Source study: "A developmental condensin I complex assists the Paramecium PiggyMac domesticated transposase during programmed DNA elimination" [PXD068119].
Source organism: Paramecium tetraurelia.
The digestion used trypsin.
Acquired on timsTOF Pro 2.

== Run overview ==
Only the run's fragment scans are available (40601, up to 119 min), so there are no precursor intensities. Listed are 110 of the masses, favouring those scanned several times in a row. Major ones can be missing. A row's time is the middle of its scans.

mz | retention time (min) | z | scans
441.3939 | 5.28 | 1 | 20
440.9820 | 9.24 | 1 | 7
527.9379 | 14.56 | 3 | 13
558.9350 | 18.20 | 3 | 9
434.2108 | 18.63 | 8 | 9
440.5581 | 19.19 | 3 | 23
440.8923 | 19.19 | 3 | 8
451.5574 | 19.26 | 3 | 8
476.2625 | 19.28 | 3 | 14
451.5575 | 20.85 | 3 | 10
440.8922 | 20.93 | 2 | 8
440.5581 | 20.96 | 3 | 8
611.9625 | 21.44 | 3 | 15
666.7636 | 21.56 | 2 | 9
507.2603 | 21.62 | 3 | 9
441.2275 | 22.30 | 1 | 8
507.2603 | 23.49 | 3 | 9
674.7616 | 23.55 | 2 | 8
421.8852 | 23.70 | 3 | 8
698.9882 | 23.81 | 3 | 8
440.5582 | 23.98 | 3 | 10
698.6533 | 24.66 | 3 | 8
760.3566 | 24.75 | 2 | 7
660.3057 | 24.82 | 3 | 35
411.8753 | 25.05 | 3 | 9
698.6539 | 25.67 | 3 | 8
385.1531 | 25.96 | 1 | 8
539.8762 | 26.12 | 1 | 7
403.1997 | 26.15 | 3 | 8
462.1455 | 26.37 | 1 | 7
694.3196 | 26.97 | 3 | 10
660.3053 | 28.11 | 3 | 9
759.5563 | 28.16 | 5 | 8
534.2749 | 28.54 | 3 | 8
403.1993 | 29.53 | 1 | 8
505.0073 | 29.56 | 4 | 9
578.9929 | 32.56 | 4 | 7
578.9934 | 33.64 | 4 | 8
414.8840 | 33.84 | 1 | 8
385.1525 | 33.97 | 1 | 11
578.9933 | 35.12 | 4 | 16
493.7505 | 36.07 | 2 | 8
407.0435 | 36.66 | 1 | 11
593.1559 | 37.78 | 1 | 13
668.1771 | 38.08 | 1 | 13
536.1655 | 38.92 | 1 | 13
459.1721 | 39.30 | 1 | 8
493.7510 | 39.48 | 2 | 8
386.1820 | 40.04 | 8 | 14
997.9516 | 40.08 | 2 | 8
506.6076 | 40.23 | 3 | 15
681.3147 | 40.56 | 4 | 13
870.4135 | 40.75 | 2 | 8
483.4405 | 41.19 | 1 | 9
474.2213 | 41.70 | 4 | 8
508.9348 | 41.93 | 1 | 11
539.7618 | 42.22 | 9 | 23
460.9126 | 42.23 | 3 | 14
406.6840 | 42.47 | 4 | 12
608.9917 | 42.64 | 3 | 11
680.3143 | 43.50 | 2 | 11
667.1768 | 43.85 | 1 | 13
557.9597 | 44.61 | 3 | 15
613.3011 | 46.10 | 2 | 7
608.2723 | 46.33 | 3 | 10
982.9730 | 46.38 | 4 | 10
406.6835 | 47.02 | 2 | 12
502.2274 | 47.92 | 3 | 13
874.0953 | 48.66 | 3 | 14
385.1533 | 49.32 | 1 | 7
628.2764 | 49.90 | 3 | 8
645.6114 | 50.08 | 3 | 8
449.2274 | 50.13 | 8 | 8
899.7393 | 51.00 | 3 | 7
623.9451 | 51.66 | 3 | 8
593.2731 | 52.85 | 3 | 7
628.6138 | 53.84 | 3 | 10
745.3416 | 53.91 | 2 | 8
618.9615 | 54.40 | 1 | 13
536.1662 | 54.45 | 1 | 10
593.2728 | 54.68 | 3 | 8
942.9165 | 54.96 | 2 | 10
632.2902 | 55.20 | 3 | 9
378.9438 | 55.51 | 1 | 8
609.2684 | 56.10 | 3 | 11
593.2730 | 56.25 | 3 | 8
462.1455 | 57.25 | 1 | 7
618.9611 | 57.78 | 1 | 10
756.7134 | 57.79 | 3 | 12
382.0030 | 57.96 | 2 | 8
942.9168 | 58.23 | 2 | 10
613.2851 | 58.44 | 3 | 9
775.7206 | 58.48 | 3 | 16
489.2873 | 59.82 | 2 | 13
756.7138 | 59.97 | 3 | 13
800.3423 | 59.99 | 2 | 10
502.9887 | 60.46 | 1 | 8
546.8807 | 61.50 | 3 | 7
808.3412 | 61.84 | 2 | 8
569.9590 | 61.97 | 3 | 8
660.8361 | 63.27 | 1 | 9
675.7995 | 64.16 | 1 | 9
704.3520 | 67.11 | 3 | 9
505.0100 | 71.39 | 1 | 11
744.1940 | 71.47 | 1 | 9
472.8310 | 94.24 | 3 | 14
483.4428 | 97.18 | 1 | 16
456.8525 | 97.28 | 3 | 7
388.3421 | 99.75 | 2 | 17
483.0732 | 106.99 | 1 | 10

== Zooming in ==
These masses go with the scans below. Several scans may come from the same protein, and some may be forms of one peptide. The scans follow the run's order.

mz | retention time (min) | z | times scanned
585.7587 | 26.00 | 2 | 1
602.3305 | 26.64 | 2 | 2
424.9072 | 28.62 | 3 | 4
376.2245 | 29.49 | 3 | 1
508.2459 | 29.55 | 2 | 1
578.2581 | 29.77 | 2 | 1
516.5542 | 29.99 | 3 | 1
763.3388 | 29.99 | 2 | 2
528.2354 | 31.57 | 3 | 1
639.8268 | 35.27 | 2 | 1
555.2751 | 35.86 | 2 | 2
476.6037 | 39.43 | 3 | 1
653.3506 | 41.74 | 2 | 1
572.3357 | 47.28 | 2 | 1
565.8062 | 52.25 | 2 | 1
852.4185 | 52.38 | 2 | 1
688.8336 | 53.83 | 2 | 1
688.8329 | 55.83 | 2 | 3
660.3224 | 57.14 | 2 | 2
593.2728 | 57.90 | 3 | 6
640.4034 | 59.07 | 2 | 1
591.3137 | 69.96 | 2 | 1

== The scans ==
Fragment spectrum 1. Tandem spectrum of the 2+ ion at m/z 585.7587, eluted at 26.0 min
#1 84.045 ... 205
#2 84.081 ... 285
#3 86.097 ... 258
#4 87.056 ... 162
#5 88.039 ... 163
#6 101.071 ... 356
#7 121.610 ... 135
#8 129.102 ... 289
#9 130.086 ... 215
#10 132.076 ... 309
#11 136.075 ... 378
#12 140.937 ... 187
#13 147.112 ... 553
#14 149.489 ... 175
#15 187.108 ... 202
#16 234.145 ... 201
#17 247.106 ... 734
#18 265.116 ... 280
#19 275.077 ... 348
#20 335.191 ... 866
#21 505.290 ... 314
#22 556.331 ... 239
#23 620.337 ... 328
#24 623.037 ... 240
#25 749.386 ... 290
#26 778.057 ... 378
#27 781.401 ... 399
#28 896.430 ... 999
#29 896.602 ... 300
Plausible peptides:
* NC[Carbamidomethyl]DEFAVTSK [0.99]
Protein: Aconitate hydratase (GSPATT00018656001, A0DN34)
Interpreted peaks: 147.112 = y1, 234.145 = y2, 335.191 = y3, 505.290 = y5, 781.401 = y7, 896.430 = y8, 275.077 = b2, 129.102 = y1-18, 130.086 = y1-17, 87.056 = a1, 84.045 = Imm-E-18, 84.081 = Imm-K-17, 88.039 = Imm-D

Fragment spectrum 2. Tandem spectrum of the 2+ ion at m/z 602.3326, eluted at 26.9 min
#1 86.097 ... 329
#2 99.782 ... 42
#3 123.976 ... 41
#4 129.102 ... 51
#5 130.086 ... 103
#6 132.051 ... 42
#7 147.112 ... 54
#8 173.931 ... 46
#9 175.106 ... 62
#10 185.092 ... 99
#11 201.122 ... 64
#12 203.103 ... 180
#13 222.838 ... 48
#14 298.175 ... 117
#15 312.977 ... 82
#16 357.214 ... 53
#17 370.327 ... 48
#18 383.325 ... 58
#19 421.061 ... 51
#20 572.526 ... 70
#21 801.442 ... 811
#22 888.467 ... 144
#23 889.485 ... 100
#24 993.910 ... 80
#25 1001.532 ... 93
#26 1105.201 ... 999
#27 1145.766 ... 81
Plausible peptides:
* TTLSPGSNVVTK [0.90]
Protein: Aconitate hydratase (GSPATT00018656001, A0DN34)
Interpreted peaks: 147.112 = y1, 801.442 = y8, 888.467 = y9, 203.103 = b2, 129.102 = y1-18, 130.086 = y1-17, 185.092 = b2-18, 298.175 = b3-18, 175.106 = a2, 201.122 = int. LS, 86.097 = Imm-L/I

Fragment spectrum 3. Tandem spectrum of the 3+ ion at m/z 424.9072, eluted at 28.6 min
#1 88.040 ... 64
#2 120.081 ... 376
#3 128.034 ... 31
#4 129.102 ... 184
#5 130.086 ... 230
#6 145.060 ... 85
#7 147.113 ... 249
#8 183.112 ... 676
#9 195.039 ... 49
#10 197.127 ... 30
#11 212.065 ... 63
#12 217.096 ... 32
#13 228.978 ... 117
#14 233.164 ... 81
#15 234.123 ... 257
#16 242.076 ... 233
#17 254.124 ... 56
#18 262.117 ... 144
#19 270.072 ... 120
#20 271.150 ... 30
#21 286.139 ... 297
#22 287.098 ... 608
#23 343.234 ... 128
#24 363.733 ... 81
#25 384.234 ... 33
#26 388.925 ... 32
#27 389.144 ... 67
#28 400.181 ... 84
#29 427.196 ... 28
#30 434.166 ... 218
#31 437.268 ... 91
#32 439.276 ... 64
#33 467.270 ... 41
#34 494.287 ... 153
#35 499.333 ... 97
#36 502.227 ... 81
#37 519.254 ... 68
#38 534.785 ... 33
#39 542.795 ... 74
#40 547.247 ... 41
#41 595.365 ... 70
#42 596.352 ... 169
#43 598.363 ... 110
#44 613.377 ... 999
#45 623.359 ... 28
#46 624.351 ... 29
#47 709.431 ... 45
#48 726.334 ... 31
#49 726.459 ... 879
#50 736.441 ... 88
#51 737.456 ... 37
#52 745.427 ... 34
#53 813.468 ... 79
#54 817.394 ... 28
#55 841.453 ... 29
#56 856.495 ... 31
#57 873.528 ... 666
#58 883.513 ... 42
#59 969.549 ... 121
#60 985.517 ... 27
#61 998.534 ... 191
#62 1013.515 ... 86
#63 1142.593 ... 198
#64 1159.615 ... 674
Plausible peptides:
* LD[Carbamidomethyl]NFINRPVK [0.75]
* [Carbamidomethyl]-LDNFINRPVK [0.15]
Protein: Bifunctional ligase/repressor BirA (birA, P06709, Escherichia coli), a common contaminant
Interpreted peaks for the first candidate: 147.113 = y1, 343.234 = y3, 499.333 = y4, 613.377 = y5, 726.459 = y6, 363.733 = y6^2, 873.528 = y7, 437.268 = y7^2, 494.287 = y8^2, 1159.615 = y9, 286.139 = b2, 400.181 = b3, 547.247 = b4, 129.102 = y1-18, 130.086 = y1-17, 596.352 = y5-17, 709.431 = y6-17, 856.495 = y7-17, 1142.593 = y9-17, 519.254 = a4, 197.127 = int. PV, 234.123 = int. NF-28, 262.117 = int. NF, 271.150 = int. NR, 287.098 = int. D[Carbamidomethyl]N, 384.234 = int. INR, 434.166 = int. D[Carbamidomethyl]NF, 467.270 = int. NRPV, 120.081 = Imm-F

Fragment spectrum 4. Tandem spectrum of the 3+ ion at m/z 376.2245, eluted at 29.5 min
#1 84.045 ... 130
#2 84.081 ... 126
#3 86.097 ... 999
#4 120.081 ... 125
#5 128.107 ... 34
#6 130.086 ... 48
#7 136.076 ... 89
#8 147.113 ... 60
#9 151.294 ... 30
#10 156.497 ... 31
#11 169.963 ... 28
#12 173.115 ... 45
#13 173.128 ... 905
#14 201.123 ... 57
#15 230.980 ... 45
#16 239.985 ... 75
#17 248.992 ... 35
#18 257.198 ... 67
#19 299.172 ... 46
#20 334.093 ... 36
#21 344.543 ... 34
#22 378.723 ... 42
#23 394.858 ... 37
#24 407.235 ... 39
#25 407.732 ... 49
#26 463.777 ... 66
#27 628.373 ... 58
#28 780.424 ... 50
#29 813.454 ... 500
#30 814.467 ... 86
Plausible peptides:
* SIIGQIRPDK [0.99]
Protein: RNA helicase (GSPATT00027577001, A0BDD2)
Interpreted peaks: 147.113 = y1, 628.373 = y5, 378.723 = y6^2, 813.454 = y7, 407.235 = y7^2, 463.777 = y8^2, 201.123 = b2, 130.086 = y1-17, 173.128 = a2, 299.172 = int. IGQ, 84.045 = Imm-Q-17, 84.081 = Imm-K-17, 86.097 = Imm-L/I

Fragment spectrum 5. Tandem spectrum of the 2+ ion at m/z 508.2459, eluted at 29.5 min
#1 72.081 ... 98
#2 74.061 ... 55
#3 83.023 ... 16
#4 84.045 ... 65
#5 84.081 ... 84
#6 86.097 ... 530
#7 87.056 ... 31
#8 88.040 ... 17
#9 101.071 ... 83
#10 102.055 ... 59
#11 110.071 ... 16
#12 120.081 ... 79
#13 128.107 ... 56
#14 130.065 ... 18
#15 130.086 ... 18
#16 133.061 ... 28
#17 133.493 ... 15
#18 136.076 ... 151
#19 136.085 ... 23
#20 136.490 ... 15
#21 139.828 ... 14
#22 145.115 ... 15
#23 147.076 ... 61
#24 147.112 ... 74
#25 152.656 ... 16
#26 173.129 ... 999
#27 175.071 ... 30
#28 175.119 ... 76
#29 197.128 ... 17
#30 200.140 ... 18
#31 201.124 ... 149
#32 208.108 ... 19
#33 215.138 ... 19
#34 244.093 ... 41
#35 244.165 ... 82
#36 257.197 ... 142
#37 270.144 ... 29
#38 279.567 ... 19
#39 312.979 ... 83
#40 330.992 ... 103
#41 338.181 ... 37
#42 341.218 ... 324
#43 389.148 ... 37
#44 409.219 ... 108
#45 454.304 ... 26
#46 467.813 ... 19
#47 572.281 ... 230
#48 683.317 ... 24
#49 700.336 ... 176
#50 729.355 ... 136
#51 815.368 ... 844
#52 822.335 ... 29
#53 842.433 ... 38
Plausible peptides:
* SIDQYAYR [0.99]
Protein: T-complex protein 1 subunit alpha (GSPATT00009159001, A0CPQ0)
Interpreted peaks: 175.119 = y1, 338.181 = y2, 409.219 = y3, 572.281 = y4, 700.336 = y5, 815.368 = y6, 201.124 = b2, 683.317 = y5-17, 173.129 = a2, 244.093 = int. DQ, 84.045 = Imm-Q-17, 86.097 = Imm-L/I, 88.040 = Imm-D, 101.071 = Imm-Q, 136.076 = Imm-Y

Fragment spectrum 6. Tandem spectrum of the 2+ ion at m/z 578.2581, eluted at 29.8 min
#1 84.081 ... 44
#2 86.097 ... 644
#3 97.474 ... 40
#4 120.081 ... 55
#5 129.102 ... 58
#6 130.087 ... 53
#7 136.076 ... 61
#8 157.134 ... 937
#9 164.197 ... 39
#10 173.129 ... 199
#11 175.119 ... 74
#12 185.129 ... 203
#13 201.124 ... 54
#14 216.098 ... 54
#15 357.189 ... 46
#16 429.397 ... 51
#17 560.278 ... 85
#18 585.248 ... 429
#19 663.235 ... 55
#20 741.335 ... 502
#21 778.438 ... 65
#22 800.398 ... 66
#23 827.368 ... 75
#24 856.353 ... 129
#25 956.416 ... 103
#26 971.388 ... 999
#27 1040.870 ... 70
Plausible peptides:
* AIDDGVSC[Carbamidomethyl]YR [0.99]
Protein: T-complex protein 1 subunit alpha (GSPATT00009159001, A0CPQ0)
Interpreted peaks: 175.119 = y1, 585.248 = y4, 741.335 = y6, 971.388 = y8, 185.129 = b2, 157.134 = a2, 86.097 = Imm-L/I, 136.076 = Imm-Y

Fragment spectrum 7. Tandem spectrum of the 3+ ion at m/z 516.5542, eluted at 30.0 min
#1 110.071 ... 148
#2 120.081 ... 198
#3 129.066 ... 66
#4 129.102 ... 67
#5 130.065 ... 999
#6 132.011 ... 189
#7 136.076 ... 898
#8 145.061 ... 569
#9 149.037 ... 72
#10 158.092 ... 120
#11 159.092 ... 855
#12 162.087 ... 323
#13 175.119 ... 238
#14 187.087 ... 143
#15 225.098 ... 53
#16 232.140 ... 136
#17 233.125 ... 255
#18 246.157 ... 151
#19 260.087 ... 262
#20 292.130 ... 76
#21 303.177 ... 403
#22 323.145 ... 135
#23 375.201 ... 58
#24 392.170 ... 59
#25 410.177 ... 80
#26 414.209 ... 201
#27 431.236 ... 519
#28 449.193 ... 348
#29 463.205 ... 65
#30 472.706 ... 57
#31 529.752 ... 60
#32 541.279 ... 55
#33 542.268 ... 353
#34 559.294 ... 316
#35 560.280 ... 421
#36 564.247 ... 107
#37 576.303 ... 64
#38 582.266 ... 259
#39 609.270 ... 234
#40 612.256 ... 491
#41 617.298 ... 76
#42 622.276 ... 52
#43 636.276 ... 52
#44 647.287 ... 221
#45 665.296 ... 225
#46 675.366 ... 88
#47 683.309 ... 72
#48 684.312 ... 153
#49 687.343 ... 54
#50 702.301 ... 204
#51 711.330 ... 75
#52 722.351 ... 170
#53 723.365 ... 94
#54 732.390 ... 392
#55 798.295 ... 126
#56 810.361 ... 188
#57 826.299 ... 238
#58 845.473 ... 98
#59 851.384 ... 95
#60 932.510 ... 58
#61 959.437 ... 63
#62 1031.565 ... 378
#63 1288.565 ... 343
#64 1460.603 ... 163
Plausible peptides:
* SGDAC[Carbamidomethyl]IAEYQQAGR, carrying a sodium ion in place of a proton (+21.982 Da) at an undetermined site [0.90]
Protein: Bifunctional ligase/repressor BirA (birA, P06709, Escherichia coli), a common contaminant
Interpreted peaks: 175.119 = y1, 232.140 = y2, 303.177 = y3, 431.236 = y4, 559.294 = y5, 722.351 = y6, 609.270 = y10^2, 1288.565 = y11, 702.301 = y12^2, 145.061 = b2, 260.087 = b3, 826.299 = b8, 158.092 = y1-17, 414.209 = y4-17, 542.268 = y5-17, 636.276 = y11-17^2, 136.076 = Imm-Y

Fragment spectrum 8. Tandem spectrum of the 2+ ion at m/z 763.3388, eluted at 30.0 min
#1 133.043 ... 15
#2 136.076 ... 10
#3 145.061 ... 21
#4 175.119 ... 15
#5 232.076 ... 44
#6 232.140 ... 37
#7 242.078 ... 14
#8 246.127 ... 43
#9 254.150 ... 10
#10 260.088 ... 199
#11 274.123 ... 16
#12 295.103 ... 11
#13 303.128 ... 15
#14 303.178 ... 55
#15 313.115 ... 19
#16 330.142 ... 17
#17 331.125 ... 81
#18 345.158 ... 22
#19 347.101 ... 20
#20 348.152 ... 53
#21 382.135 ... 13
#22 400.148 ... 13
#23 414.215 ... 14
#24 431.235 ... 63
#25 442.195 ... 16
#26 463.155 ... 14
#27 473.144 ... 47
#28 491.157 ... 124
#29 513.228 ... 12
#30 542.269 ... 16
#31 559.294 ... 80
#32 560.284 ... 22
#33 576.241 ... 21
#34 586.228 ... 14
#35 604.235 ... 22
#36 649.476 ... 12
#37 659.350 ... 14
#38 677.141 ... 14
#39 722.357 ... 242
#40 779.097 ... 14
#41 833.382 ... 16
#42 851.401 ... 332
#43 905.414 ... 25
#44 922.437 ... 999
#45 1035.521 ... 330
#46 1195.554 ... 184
Compared with scan 7, the neutral mass is about 21.98 Da lighter. The peaks in common include scan 7's b2, b3, y1, y2, y3, y4, y5 and y6.
Plausible peptides:
* SGDAC[Carbamidomethyl]IAEYQQAGR [0.99]
Protein: Bifunctional ligase/repressor BirA (birA, P06709, Escherichia coli), a common contaminant
Interpreted peaks: 175.119 = y1, 232.140 = y2, 303.178 = y3, 431.235 = y4, 559.294 = y5, 722.357 = y6, 851.401 = y7, 922.437 = y8, 1035.521 = y9, 1195.554 = y10, 145.061 = b2, 260.088 = b3, 331.125 = b4, 491.157 = b5, 604.235 = b6, 542.269 = y5-17, 833.382 = y7-18, 905.414 = y8-17, 242.078 = b3-18, 313.115 = b4-18, 473.144 = b5-18, 586.228 = b6-18, 303.128 = a4, 576.241 = a6, 232.076 = int. AC[Carbamidomethyl], 246.127 = int. C[Carbamidomethyl]I-28, 274.123 = int. C[Carbamidomethyl]I, 345.158 = int. AC[Carbamidomethyl]I, 347.101 = int. DAC[Carbamidomethyl], 133.043 = Imm-C(cam), 136.076 = Imm-Y

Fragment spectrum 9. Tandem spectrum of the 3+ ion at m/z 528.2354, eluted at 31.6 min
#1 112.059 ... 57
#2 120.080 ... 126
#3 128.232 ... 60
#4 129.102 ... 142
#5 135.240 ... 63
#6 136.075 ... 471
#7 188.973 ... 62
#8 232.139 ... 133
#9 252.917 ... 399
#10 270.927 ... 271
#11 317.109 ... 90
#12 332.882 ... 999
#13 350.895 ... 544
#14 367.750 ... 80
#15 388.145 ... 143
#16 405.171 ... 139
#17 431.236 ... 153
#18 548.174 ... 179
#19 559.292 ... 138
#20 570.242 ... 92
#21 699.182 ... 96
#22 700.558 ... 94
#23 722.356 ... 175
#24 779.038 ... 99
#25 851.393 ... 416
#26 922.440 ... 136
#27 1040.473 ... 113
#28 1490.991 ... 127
Plausible peptides:
* [Carbamidomethyl]-SGDAC[Carbamidomethyl]IAEYQQAGR [0.40]
* SGD[Carbamidomethyl]AC[Carbamidomethyl]IAEYQQAGR [0.30]
* other [0.30]
Protein: Bifunctional ligase/repressor BirA (birA, P06709, Escherichia coli), a common contaminant, if the peptide is right
Interpreted peaks for the first candidate: 232.139 = y2, 431.236 = y4, 559.292 = y5, 722.356 = y6, 851.393 = y7, 922.440 = y8, 317.109 = b3, 388.145 = b4, 548.174 = b5, 136.075 = Imm-Y

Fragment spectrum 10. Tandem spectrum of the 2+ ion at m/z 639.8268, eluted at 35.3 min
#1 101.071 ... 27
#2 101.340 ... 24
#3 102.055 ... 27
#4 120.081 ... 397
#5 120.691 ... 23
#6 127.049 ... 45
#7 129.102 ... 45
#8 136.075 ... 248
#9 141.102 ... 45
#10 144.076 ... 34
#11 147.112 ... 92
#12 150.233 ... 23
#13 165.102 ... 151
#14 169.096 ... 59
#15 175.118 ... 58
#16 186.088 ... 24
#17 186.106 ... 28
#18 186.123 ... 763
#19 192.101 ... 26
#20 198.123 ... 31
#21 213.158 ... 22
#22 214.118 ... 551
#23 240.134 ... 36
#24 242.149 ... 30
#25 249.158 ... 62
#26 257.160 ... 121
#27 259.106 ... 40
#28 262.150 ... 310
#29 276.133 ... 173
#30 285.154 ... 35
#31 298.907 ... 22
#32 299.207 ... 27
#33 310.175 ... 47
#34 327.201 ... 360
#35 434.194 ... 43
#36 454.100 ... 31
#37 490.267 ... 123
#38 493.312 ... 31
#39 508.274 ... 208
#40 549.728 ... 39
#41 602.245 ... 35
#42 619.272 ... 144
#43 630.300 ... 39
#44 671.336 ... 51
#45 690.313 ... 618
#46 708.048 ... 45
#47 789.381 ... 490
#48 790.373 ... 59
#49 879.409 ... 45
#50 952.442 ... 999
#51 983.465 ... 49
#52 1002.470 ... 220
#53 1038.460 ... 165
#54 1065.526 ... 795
Plausible peptides:
* NVLYVANAGDSR [0.99]
Protein: Probable protein phosphatase 2C 4 (GSPATT00020181001, A0DTY1)
Interpreted peaks: 175.118 = y1, 262.150 = y2, 434.194 = y4, 619.272 = y6, 690.313 = y7, 789.381 = y8, 952.442 = y9, 1065.526 = y10, 214.118 = b2, 327.201 = b3, 490.267 = b4, 602.245 = y6-17, 310.175 = b3-17, 186.123 = a2, 299.207 = a3, 186.088 = int. AN, 213.158 = int. VL, 285.154 = int. VAN, 136.075 = Imm-Y

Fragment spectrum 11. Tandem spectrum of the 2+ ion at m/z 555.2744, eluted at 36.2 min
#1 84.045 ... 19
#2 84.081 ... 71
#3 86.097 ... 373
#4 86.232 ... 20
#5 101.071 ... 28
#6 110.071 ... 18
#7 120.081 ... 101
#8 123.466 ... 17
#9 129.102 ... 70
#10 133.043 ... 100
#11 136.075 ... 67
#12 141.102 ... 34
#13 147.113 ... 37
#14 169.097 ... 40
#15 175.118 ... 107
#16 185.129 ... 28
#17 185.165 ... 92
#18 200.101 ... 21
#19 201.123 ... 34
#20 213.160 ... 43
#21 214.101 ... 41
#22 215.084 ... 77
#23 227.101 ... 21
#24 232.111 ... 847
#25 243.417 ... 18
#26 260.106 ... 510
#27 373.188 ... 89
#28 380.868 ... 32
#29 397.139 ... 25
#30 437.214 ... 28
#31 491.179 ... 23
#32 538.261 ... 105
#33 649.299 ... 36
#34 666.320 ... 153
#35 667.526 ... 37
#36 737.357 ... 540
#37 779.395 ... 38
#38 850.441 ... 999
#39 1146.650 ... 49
Plausible peptides:
* C[Carbamidomethyl]VIAQSFER [0.99]
Protein: Aconitate hydratase (GSPATT00018656001, A0DN34)
Interpreted peaks: 175.118 = y1, 538.261 = y4, 666.320 = y5, 737.357 = y6, 850.441 = y7, 260.106 = b2, 373.188 = b3, 649.299 = y5-17, 133.043 = a1, 232.111 = a2, 185.129 = int. IA, 185.165 = int. VI-28, 200.101 = int. AQ, 213.160 = int. VI, 84.045 = Imm-E-18, 86.097 = Imm-L/I, 101.071 = Imm-Q, 120.081 = Imm-F

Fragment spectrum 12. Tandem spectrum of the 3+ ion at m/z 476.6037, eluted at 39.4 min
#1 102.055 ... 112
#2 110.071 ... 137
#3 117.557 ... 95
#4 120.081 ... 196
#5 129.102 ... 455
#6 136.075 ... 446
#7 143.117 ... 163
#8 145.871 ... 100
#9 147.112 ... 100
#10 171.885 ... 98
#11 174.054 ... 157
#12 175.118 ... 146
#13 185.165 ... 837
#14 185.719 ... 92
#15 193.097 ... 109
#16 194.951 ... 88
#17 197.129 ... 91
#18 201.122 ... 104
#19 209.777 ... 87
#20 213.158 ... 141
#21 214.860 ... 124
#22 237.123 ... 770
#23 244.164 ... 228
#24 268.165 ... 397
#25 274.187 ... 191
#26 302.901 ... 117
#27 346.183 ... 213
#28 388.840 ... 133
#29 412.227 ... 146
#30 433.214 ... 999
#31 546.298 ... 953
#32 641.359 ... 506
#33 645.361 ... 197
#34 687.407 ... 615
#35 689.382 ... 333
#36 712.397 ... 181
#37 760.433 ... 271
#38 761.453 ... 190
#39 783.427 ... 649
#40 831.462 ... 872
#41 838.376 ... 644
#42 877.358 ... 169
Plausible peptides:
* NKDLVAAAVLSGNR [0.98]
Protein: Aconitate hydratase (GSPATT00018656001, A0DN34)
Interpreted peaks: 175.118 = y1, 346.183 = y3, 433.214 = y4, 546.298 = y5, 645.361 = y6, 641.359 = b6, 712.397 = b7, 783.427 = b8

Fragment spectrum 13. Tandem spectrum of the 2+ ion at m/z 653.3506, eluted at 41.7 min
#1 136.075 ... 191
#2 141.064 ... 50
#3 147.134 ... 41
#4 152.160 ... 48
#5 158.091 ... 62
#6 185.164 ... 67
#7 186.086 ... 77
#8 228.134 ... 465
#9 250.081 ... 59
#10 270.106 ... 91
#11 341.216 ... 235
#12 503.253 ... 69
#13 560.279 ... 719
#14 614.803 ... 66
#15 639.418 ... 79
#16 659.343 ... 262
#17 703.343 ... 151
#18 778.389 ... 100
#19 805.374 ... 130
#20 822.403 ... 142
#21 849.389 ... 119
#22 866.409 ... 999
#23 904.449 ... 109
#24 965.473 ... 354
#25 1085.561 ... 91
Plausible peptides:
* LNLVYNSVNNR [0.90]
Protein: Uncharacterized protein (GSPATT00007123001, A0CDP4)
Interpreted peaks: 703.343 = y6, 866.409 = y7, 965.473 = y8, 228.134 = b2, 341.216 = b3, 158.091 = y1-17, 136.075 = Imm-Y

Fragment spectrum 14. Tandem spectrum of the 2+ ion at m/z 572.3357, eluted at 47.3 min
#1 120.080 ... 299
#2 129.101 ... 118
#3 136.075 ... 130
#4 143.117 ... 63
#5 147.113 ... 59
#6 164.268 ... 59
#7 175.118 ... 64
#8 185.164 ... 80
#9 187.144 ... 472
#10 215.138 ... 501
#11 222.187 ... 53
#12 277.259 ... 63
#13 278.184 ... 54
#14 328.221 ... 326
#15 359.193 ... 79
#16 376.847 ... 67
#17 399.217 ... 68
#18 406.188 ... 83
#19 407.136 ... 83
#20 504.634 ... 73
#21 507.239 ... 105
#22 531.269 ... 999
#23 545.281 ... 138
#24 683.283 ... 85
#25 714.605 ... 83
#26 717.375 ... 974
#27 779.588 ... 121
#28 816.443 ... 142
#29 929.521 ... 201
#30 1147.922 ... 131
Plausible peptides:
* TLIVPITSD[Carbamidomethyl]K [0.35]
* TLLVPITSD[Carbamidomethyl]K [0.35]
* other [0.30]
Protein: ATP synthase subunit gamma, mitochondrial (GSPATT00030639001, A0BN84), if the peptide is right
Interpreted peaks for the first candidate: 147.113 = y1, 406.188 = y3, 507.239 = y4, 717.375 = y6, 359.193 = y6^2, 816.443 = y7, 929.521 = y8, 215.138 = b2, 328.221 = b3, 129.101 = y1-18, 187.144 = a2

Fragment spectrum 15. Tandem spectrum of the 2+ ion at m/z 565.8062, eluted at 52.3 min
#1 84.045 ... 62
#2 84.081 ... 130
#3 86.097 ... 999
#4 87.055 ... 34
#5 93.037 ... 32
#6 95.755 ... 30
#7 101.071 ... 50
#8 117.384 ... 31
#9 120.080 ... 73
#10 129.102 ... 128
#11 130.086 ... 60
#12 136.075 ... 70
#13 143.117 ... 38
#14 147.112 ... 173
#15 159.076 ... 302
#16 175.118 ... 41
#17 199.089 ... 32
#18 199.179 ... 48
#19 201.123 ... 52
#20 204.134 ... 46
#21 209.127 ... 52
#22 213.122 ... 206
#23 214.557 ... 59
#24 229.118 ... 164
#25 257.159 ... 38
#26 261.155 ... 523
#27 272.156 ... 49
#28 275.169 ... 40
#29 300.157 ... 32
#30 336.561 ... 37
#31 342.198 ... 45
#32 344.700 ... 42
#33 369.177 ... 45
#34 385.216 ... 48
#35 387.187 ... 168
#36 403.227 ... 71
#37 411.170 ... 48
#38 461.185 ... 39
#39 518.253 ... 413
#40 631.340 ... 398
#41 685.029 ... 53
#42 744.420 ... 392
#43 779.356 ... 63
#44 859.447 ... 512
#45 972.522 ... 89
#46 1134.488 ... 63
Plausible peptides:
* SALDLLDQQK [0.99]
Protein: T-complex protein 1 subunit alpha (GSPATT00009159001, A0CPQ0)
Interpreted peaks: 147.112 = y1, 275.169 = y2, 403.227 = y3, 518.253 = y4, 631.340 = y5, 744.420 = y6, 859.447 = y7, 972.522 = y8, 159.076 = b2, 272.156 = b3, 387.187 = b4, 129.102 = y1-18, 130.086 = y1-17, 257.159 = y2-18, 385.216 = y3-18, 369.177 = b4-18, 201.123 = int. LD-28, 229.118 = int. LD, 342.198 = int. LDL, 84.045 = Imm-Q-17, 84.081 = Imm-K-17, 86.097 = Imm-L/I, 101.071 = Imm-Q

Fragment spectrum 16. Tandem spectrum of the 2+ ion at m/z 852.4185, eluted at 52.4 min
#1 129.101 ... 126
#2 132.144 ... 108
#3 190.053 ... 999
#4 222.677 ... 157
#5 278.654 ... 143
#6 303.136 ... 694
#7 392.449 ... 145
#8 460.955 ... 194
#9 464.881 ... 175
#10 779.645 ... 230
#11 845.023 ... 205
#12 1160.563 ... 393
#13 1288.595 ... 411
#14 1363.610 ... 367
Plausible peptides:
* [Acetyl]-M[Oxidation]ILQQDLEEDQKR [0.90]
Protein: Uncharacterized protein (GSPATT00007123001, A0CDP4)
Interpreted peaks: 1160.563 = y9, 1288.595 = y10, 190.053 = b1, 303.136 = b2

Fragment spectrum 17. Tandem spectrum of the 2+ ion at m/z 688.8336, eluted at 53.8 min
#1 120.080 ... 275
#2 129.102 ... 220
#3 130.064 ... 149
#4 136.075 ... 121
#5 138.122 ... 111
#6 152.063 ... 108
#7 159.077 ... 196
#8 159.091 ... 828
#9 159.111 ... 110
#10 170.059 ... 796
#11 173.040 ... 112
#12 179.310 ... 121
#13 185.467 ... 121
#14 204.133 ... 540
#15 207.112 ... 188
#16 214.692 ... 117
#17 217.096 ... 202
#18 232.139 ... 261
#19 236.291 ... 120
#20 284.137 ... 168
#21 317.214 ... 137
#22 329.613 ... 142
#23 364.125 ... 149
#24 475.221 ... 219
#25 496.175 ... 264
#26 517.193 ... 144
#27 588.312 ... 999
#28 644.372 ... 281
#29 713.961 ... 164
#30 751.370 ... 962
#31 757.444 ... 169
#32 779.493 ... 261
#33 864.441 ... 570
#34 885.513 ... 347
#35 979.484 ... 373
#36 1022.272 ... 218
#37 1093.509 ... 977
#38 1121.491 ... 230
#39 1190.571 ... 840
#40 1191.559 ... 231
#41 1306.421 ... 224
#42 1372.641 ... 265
Plausible peptides:
* WPNDLYLQD[Carbamidomethyl]R [0.25]
* other [0.75]
Protein: Bifunctional ligase/repressor BirA (birA, P06709, Escherichia coli), a common contaminant, if the peptide is right
Interpreted peaks: 475.221 = y3, 588.312 = y4, 751.370 = y5, 864.441 = y6, 979.484 = y7, 1093.509 = y8, 1190.571 = y9, 284.137 = b2, 496.175 = b4-17, 136.075 = Imm-Y, 159.091 = Imm-W

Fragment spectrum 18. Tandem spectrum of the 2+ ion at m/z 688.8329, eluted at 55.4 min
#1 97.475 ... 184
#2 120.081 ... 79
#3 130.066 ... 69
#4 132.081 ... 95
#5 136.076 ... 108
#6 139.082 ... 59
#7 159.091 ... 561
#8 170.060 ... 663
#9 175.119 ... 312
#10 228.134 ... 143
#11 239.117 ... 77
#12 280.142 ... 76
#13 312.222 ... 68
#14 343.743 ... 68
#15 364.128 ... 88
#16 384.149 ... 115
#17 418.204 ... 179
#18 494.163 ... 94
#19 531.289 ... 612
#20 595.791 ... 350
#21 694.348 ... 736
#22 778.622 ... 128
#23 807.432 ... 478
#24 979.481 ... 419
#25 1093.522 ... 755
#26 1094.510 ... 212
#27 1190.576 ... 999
Plausible peptides:
* WPND[Carbamidomethyl]LYLQDR [0.90]
Protein: Bifunctional ligase/repressor BirA (birA, P06709, Escherichia coli), a common contaminant
Interpreted peaks: 175.119 = y1, 418.204 = y3, 531.289 = y4, 694.348 = y5, 807.432 = y6, 979.481 = y7, 1093.522 = y8, 1190.576 = y9, 595.791 = y9^2, 384.149 = int. PND[Carbamidomethyl], 136.076 = Imm-Y, 159.091 = Imm-W

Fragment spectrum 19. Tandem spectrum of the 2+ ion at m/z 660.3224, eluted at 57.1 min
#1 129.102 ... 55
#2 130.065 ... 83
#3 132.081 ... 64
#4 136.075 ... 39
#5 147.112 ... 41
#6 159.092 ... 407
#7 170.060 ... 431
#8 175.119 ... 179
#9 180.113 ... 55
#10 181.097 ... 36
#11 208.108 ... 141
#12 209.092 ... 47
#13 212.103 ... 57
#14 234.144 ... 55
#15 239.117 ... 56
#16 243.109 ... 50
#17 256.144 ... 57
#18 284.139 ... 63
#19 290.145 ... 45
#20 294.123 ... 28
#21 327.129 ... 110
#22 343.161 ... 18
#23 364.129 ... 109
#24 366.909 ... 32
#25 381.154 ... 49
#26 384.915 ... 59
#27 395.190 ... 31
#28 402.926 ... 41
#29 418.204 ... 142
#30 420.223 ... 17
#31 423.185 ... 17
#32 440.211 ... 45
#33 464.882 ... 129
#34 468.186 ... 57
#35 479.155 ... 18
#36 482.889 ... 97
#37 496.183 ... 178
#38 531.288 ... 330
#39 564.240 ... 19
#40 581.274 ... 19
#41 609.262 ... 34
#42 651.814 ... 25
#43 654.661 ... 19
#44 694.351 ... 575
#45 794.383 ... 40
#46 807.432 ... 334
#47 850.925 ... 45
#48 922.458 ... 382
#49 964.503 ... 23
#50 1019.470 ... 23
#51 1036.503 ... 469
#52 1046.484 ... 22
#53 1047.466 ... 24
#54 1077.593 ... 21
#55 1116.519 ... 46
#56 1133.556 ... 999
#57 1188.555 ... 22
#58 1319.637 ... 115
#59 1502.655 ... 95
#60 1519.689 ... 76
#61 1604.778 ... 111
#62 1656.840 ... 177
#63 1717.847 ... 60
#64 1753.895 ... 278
Relative to scan 18, this peptide measures about 57.02 Da lighter. Recurring here: scan 18's y1, y3, y4, y5 and y6. Shifted by that mass: scan 18's y7 to 922.458, y8 to 1036.503, y9 to 1133.556.
Plausible peptides:
* WPNDLYLQDR [0.99]
Protein: Bifunctional ligase/repressor BirA (birA, P06709, Escherichia coli), a common contaminant
Interpreted peaks: 175.119 = y1, 290.145 = y2, 418.204 = y3, 531.288 = y4, 694.351 = y5, 807.432 = y6, 922.458 = y7, 1036.503 = y8, 1133.556 = y9, 284.139 = b2, 1019.470 = y8-17, 381.154 = b3-17, 496.183 = b4-17, 609.262 = b5-17, 256.144 = a2, 651.814 = precursor-17^2, 1319.637 = precursor, 212.103 = int. PN, 327.129 = int. PND, 343.161 = int. NDL, 440.211 = int. PNDL, 136.075 = Imm-Y, 159.092 = Imm-W

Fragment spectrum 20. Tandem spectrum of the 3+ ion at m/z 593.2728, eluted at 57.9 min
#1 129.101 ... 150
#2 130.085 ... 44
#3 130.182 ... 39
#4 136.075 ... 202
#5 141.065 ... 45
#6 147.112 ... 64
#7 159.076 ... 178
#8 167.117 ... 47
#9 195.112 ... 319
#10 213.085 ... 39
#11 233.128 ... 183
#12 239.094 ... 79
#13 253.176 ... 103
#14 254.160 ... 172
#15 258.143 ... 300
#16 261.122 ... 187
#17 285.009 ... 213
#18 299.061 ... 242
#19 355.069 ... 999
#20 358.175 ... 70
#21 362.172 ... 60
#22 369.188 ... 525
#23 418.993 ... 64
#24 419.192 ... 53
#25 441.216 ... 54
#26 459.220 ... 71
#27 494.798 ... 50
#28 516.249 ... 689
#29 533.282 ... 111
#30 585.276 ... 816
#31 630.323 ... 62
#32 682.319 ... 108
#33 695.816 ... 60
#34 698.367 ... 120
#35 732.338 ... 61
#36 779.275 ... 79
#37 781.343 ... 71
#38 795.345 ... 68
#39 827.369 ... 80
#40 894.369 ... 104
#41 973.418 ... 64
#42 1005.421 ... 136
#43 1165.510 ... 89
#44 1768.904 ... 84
Plausible peptides: no confident match

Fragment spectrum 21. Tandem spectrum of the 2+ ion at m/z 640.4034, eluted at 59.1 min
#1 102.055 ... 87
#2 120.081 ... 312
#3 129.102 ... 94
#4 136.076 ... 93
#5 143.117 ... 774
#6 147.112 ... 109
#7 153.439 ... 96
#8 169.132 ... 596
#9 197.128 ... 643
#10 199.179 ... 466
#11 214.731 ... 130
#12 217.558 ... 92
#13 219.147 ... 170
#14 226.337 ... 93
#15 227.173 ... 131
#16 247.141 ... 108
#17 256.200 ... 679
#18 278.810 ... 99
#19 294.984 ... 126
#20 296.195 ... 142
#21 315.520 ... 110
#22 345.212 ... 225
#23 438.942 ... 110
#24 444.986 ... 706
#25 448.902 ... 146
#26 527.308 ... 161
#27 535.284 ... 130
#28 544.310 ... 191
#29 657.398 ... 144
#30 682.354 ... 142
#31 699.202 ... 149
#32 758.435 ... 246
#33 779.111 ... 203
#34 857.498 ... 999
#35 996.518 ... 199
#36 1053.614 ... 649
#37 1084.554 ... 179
Plausible peptides:
* ILPVVTLAQPTK [0.99]
Protein: RNA helicase (GSPATT00027577001, A0BDD2)
Interpreted peaks: 147.112 = y1, 345.212 = y3, 544.310 = y5, 657.398 = y6, 758.435 = y7, 857.498 = y8, 1053.614 = y10, 527.308 = y10^2, 227.173 = b2, 129.102 = y1-18, 199.179 = a2, 296.195 = int. PVV

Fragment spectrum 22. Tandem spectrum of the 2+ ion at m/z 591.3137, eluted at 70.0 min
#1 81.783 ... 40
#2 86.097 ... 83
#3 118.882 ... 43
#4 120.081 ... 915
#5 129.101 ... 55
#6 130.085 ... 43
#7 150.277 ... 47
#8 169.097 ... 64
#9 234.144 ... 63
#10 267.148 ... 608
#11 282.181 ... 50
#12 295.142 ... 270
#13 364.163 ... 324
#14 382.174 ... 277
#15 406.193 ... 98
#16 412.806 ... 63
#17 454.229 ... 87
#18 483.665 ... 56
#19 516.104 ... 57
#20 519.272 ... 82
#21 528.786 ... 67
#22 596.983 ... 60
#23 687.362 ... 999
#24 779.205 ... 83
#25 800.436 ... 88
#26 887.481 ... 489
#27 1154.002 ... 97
Plausible peptides:
* FFSLPALGDSK [0.99]
Protein: Aconitate hydratase (GSPATT00018656001, A0DN34)
Interpreted peaks: 234.144 = y2, 406.193 = y4, 519.272 = y5, 687.362 = y7, 800.436 = y8, 887.481 = y9, 295.142 = b2, 382.174 = b3, 129.101 = y1-18, 130.085 = y1-17, 364.163 = b3-18, 267.148 = a2, 169.097 = int. PA, 282.181 = int. LPA, 454.229 = int. PALGD, 86.097 = Imm-L/I, 120.081 = Imm-F

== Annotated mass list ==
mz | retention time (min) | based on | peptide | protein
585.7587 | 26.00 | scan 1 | NC[Carbamidomethyl]DEFAVTSK | Aconitate hydratase (A0DN34)
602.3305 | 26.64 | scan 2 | TTLSPGSNVVTK | Aconitate hydratase (A0DN34)
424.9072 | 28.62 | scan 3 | LD[Carbamidomethyl]NFINRPVK (site uncertain) | birA of Escherichia coli, a contaminant
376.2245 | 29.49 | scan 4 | SIIGQIRPDK | RNA helicase (A0BDD2)
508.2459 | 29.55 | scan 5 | SIDQYAYR | T-complex protein 1 subunit alpha (A0CPQ0)
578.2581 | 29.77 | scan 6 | AIDDGVSC[Carbamidomethyl]YR | T-complex protein 1 subunit alpha (A0CPQ0)
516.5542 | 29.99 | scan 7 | SGDAC[Carbamidomethyl]IAEYQQAGR + a sodium ion in place of a proton (+21.982 Da) (site open) | birA of Escherichia coli, a contaminant
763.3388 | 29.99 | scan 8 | SGDAC[Carbamidomethyl]IAEYQQAGR | birA of Escherichia coli, a contaminant
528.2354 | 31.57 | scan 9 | [Carbamidomethyl]-SGDAC[Carbamidomethyl]IAEYQQAGR (only a guess) | birA of Escherichia coli, a contaminant, if the peptide is right
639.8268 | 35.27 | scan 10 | NVLYVANAGDSR | GSPATT00020181001
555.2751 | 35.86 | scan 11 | C[Carbamidomethyl]VIAQSFER | Aconitate hydratase (A0DN34)
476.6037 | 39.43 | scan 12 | NKDLVAAAVLSGNR | Aconitate hydratase (A0DN34)
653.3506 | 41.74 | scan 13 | LNLVYNSVNNR | Uncharacterized protein (A0CDP4)
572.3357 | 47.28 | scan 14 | TLIVPITSD[Carbamidomethyl]K (only a guess) | ATP synthase subunit gamma, mitochondrial (A0BN84), if the peptide is right
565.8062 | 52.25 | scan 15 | SALDLLDQQK | T-complex protein 1 subunit alpha (A0CPQ0)
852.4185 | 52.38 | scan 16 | [Acetyl]-M[Oxidation]ILQQDLEEDQKR | Uncharacterized protein (A0CDP4)
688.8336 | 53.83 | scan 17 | WPNDLYLQD[Carbamidomethyl]R (only a guess) | birA of Escherichia coli, a contaminant, if the peptide is right
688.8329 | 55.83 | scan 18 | WPND[Carbamidomethyl]LYLQDR | birA of Escherichia coli, a contaminant
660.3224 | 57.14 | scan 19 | WPNDLYLQDR | birA of Escherichia coli, a contaminant
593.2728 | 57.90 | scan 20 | unlabelled | -
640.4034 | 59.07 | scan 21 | ILPVVTLAQPTK | RNA helicase (A0BDD2)
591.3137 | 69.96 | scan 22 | FFSLPALGDSK | Aconitate hydratase (A0DN34)

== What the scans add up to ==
- Scans 1, 2, 11, 12 and 22: 5 peptides of Aconitate hydratase (GSPATT00018656001, A0DN34). These scans cover residues 33-43, 61-70, 474-485, 528-541 and 799-807 of its 896 residues.
- Scans 3, 7, 8, 18 and 19: 3 peptides of Bifunctional ligase/repressor BirA (birA, P06709, Escherichia coli), a common contaminant. These scans cover residues 103-116, 173-182 and 268-277 of its 321 residues. Scans 9 and 17 may belong here too.
- Scans 4 and 21: 2 peptides of RNA helicase (GSPATT00027577001, A0BDD2). These scans cover residues 358-367 and 642-653 of its 737 residues.
- Scans 5, 6 and 15: 3 peptides of T-complex protein 1 subunit alpha (GSPATT00009159001, A0CPQ0). These scans cover residues 135-144, 389-398 and 430-437 of its 539 residues.
- Scans 13 and 16: 2 peptides of Uncharacterized protein (GSPATT00007123001, A0CDP4). These scans cover residues 1-13 and 620-630 of its 630 residues.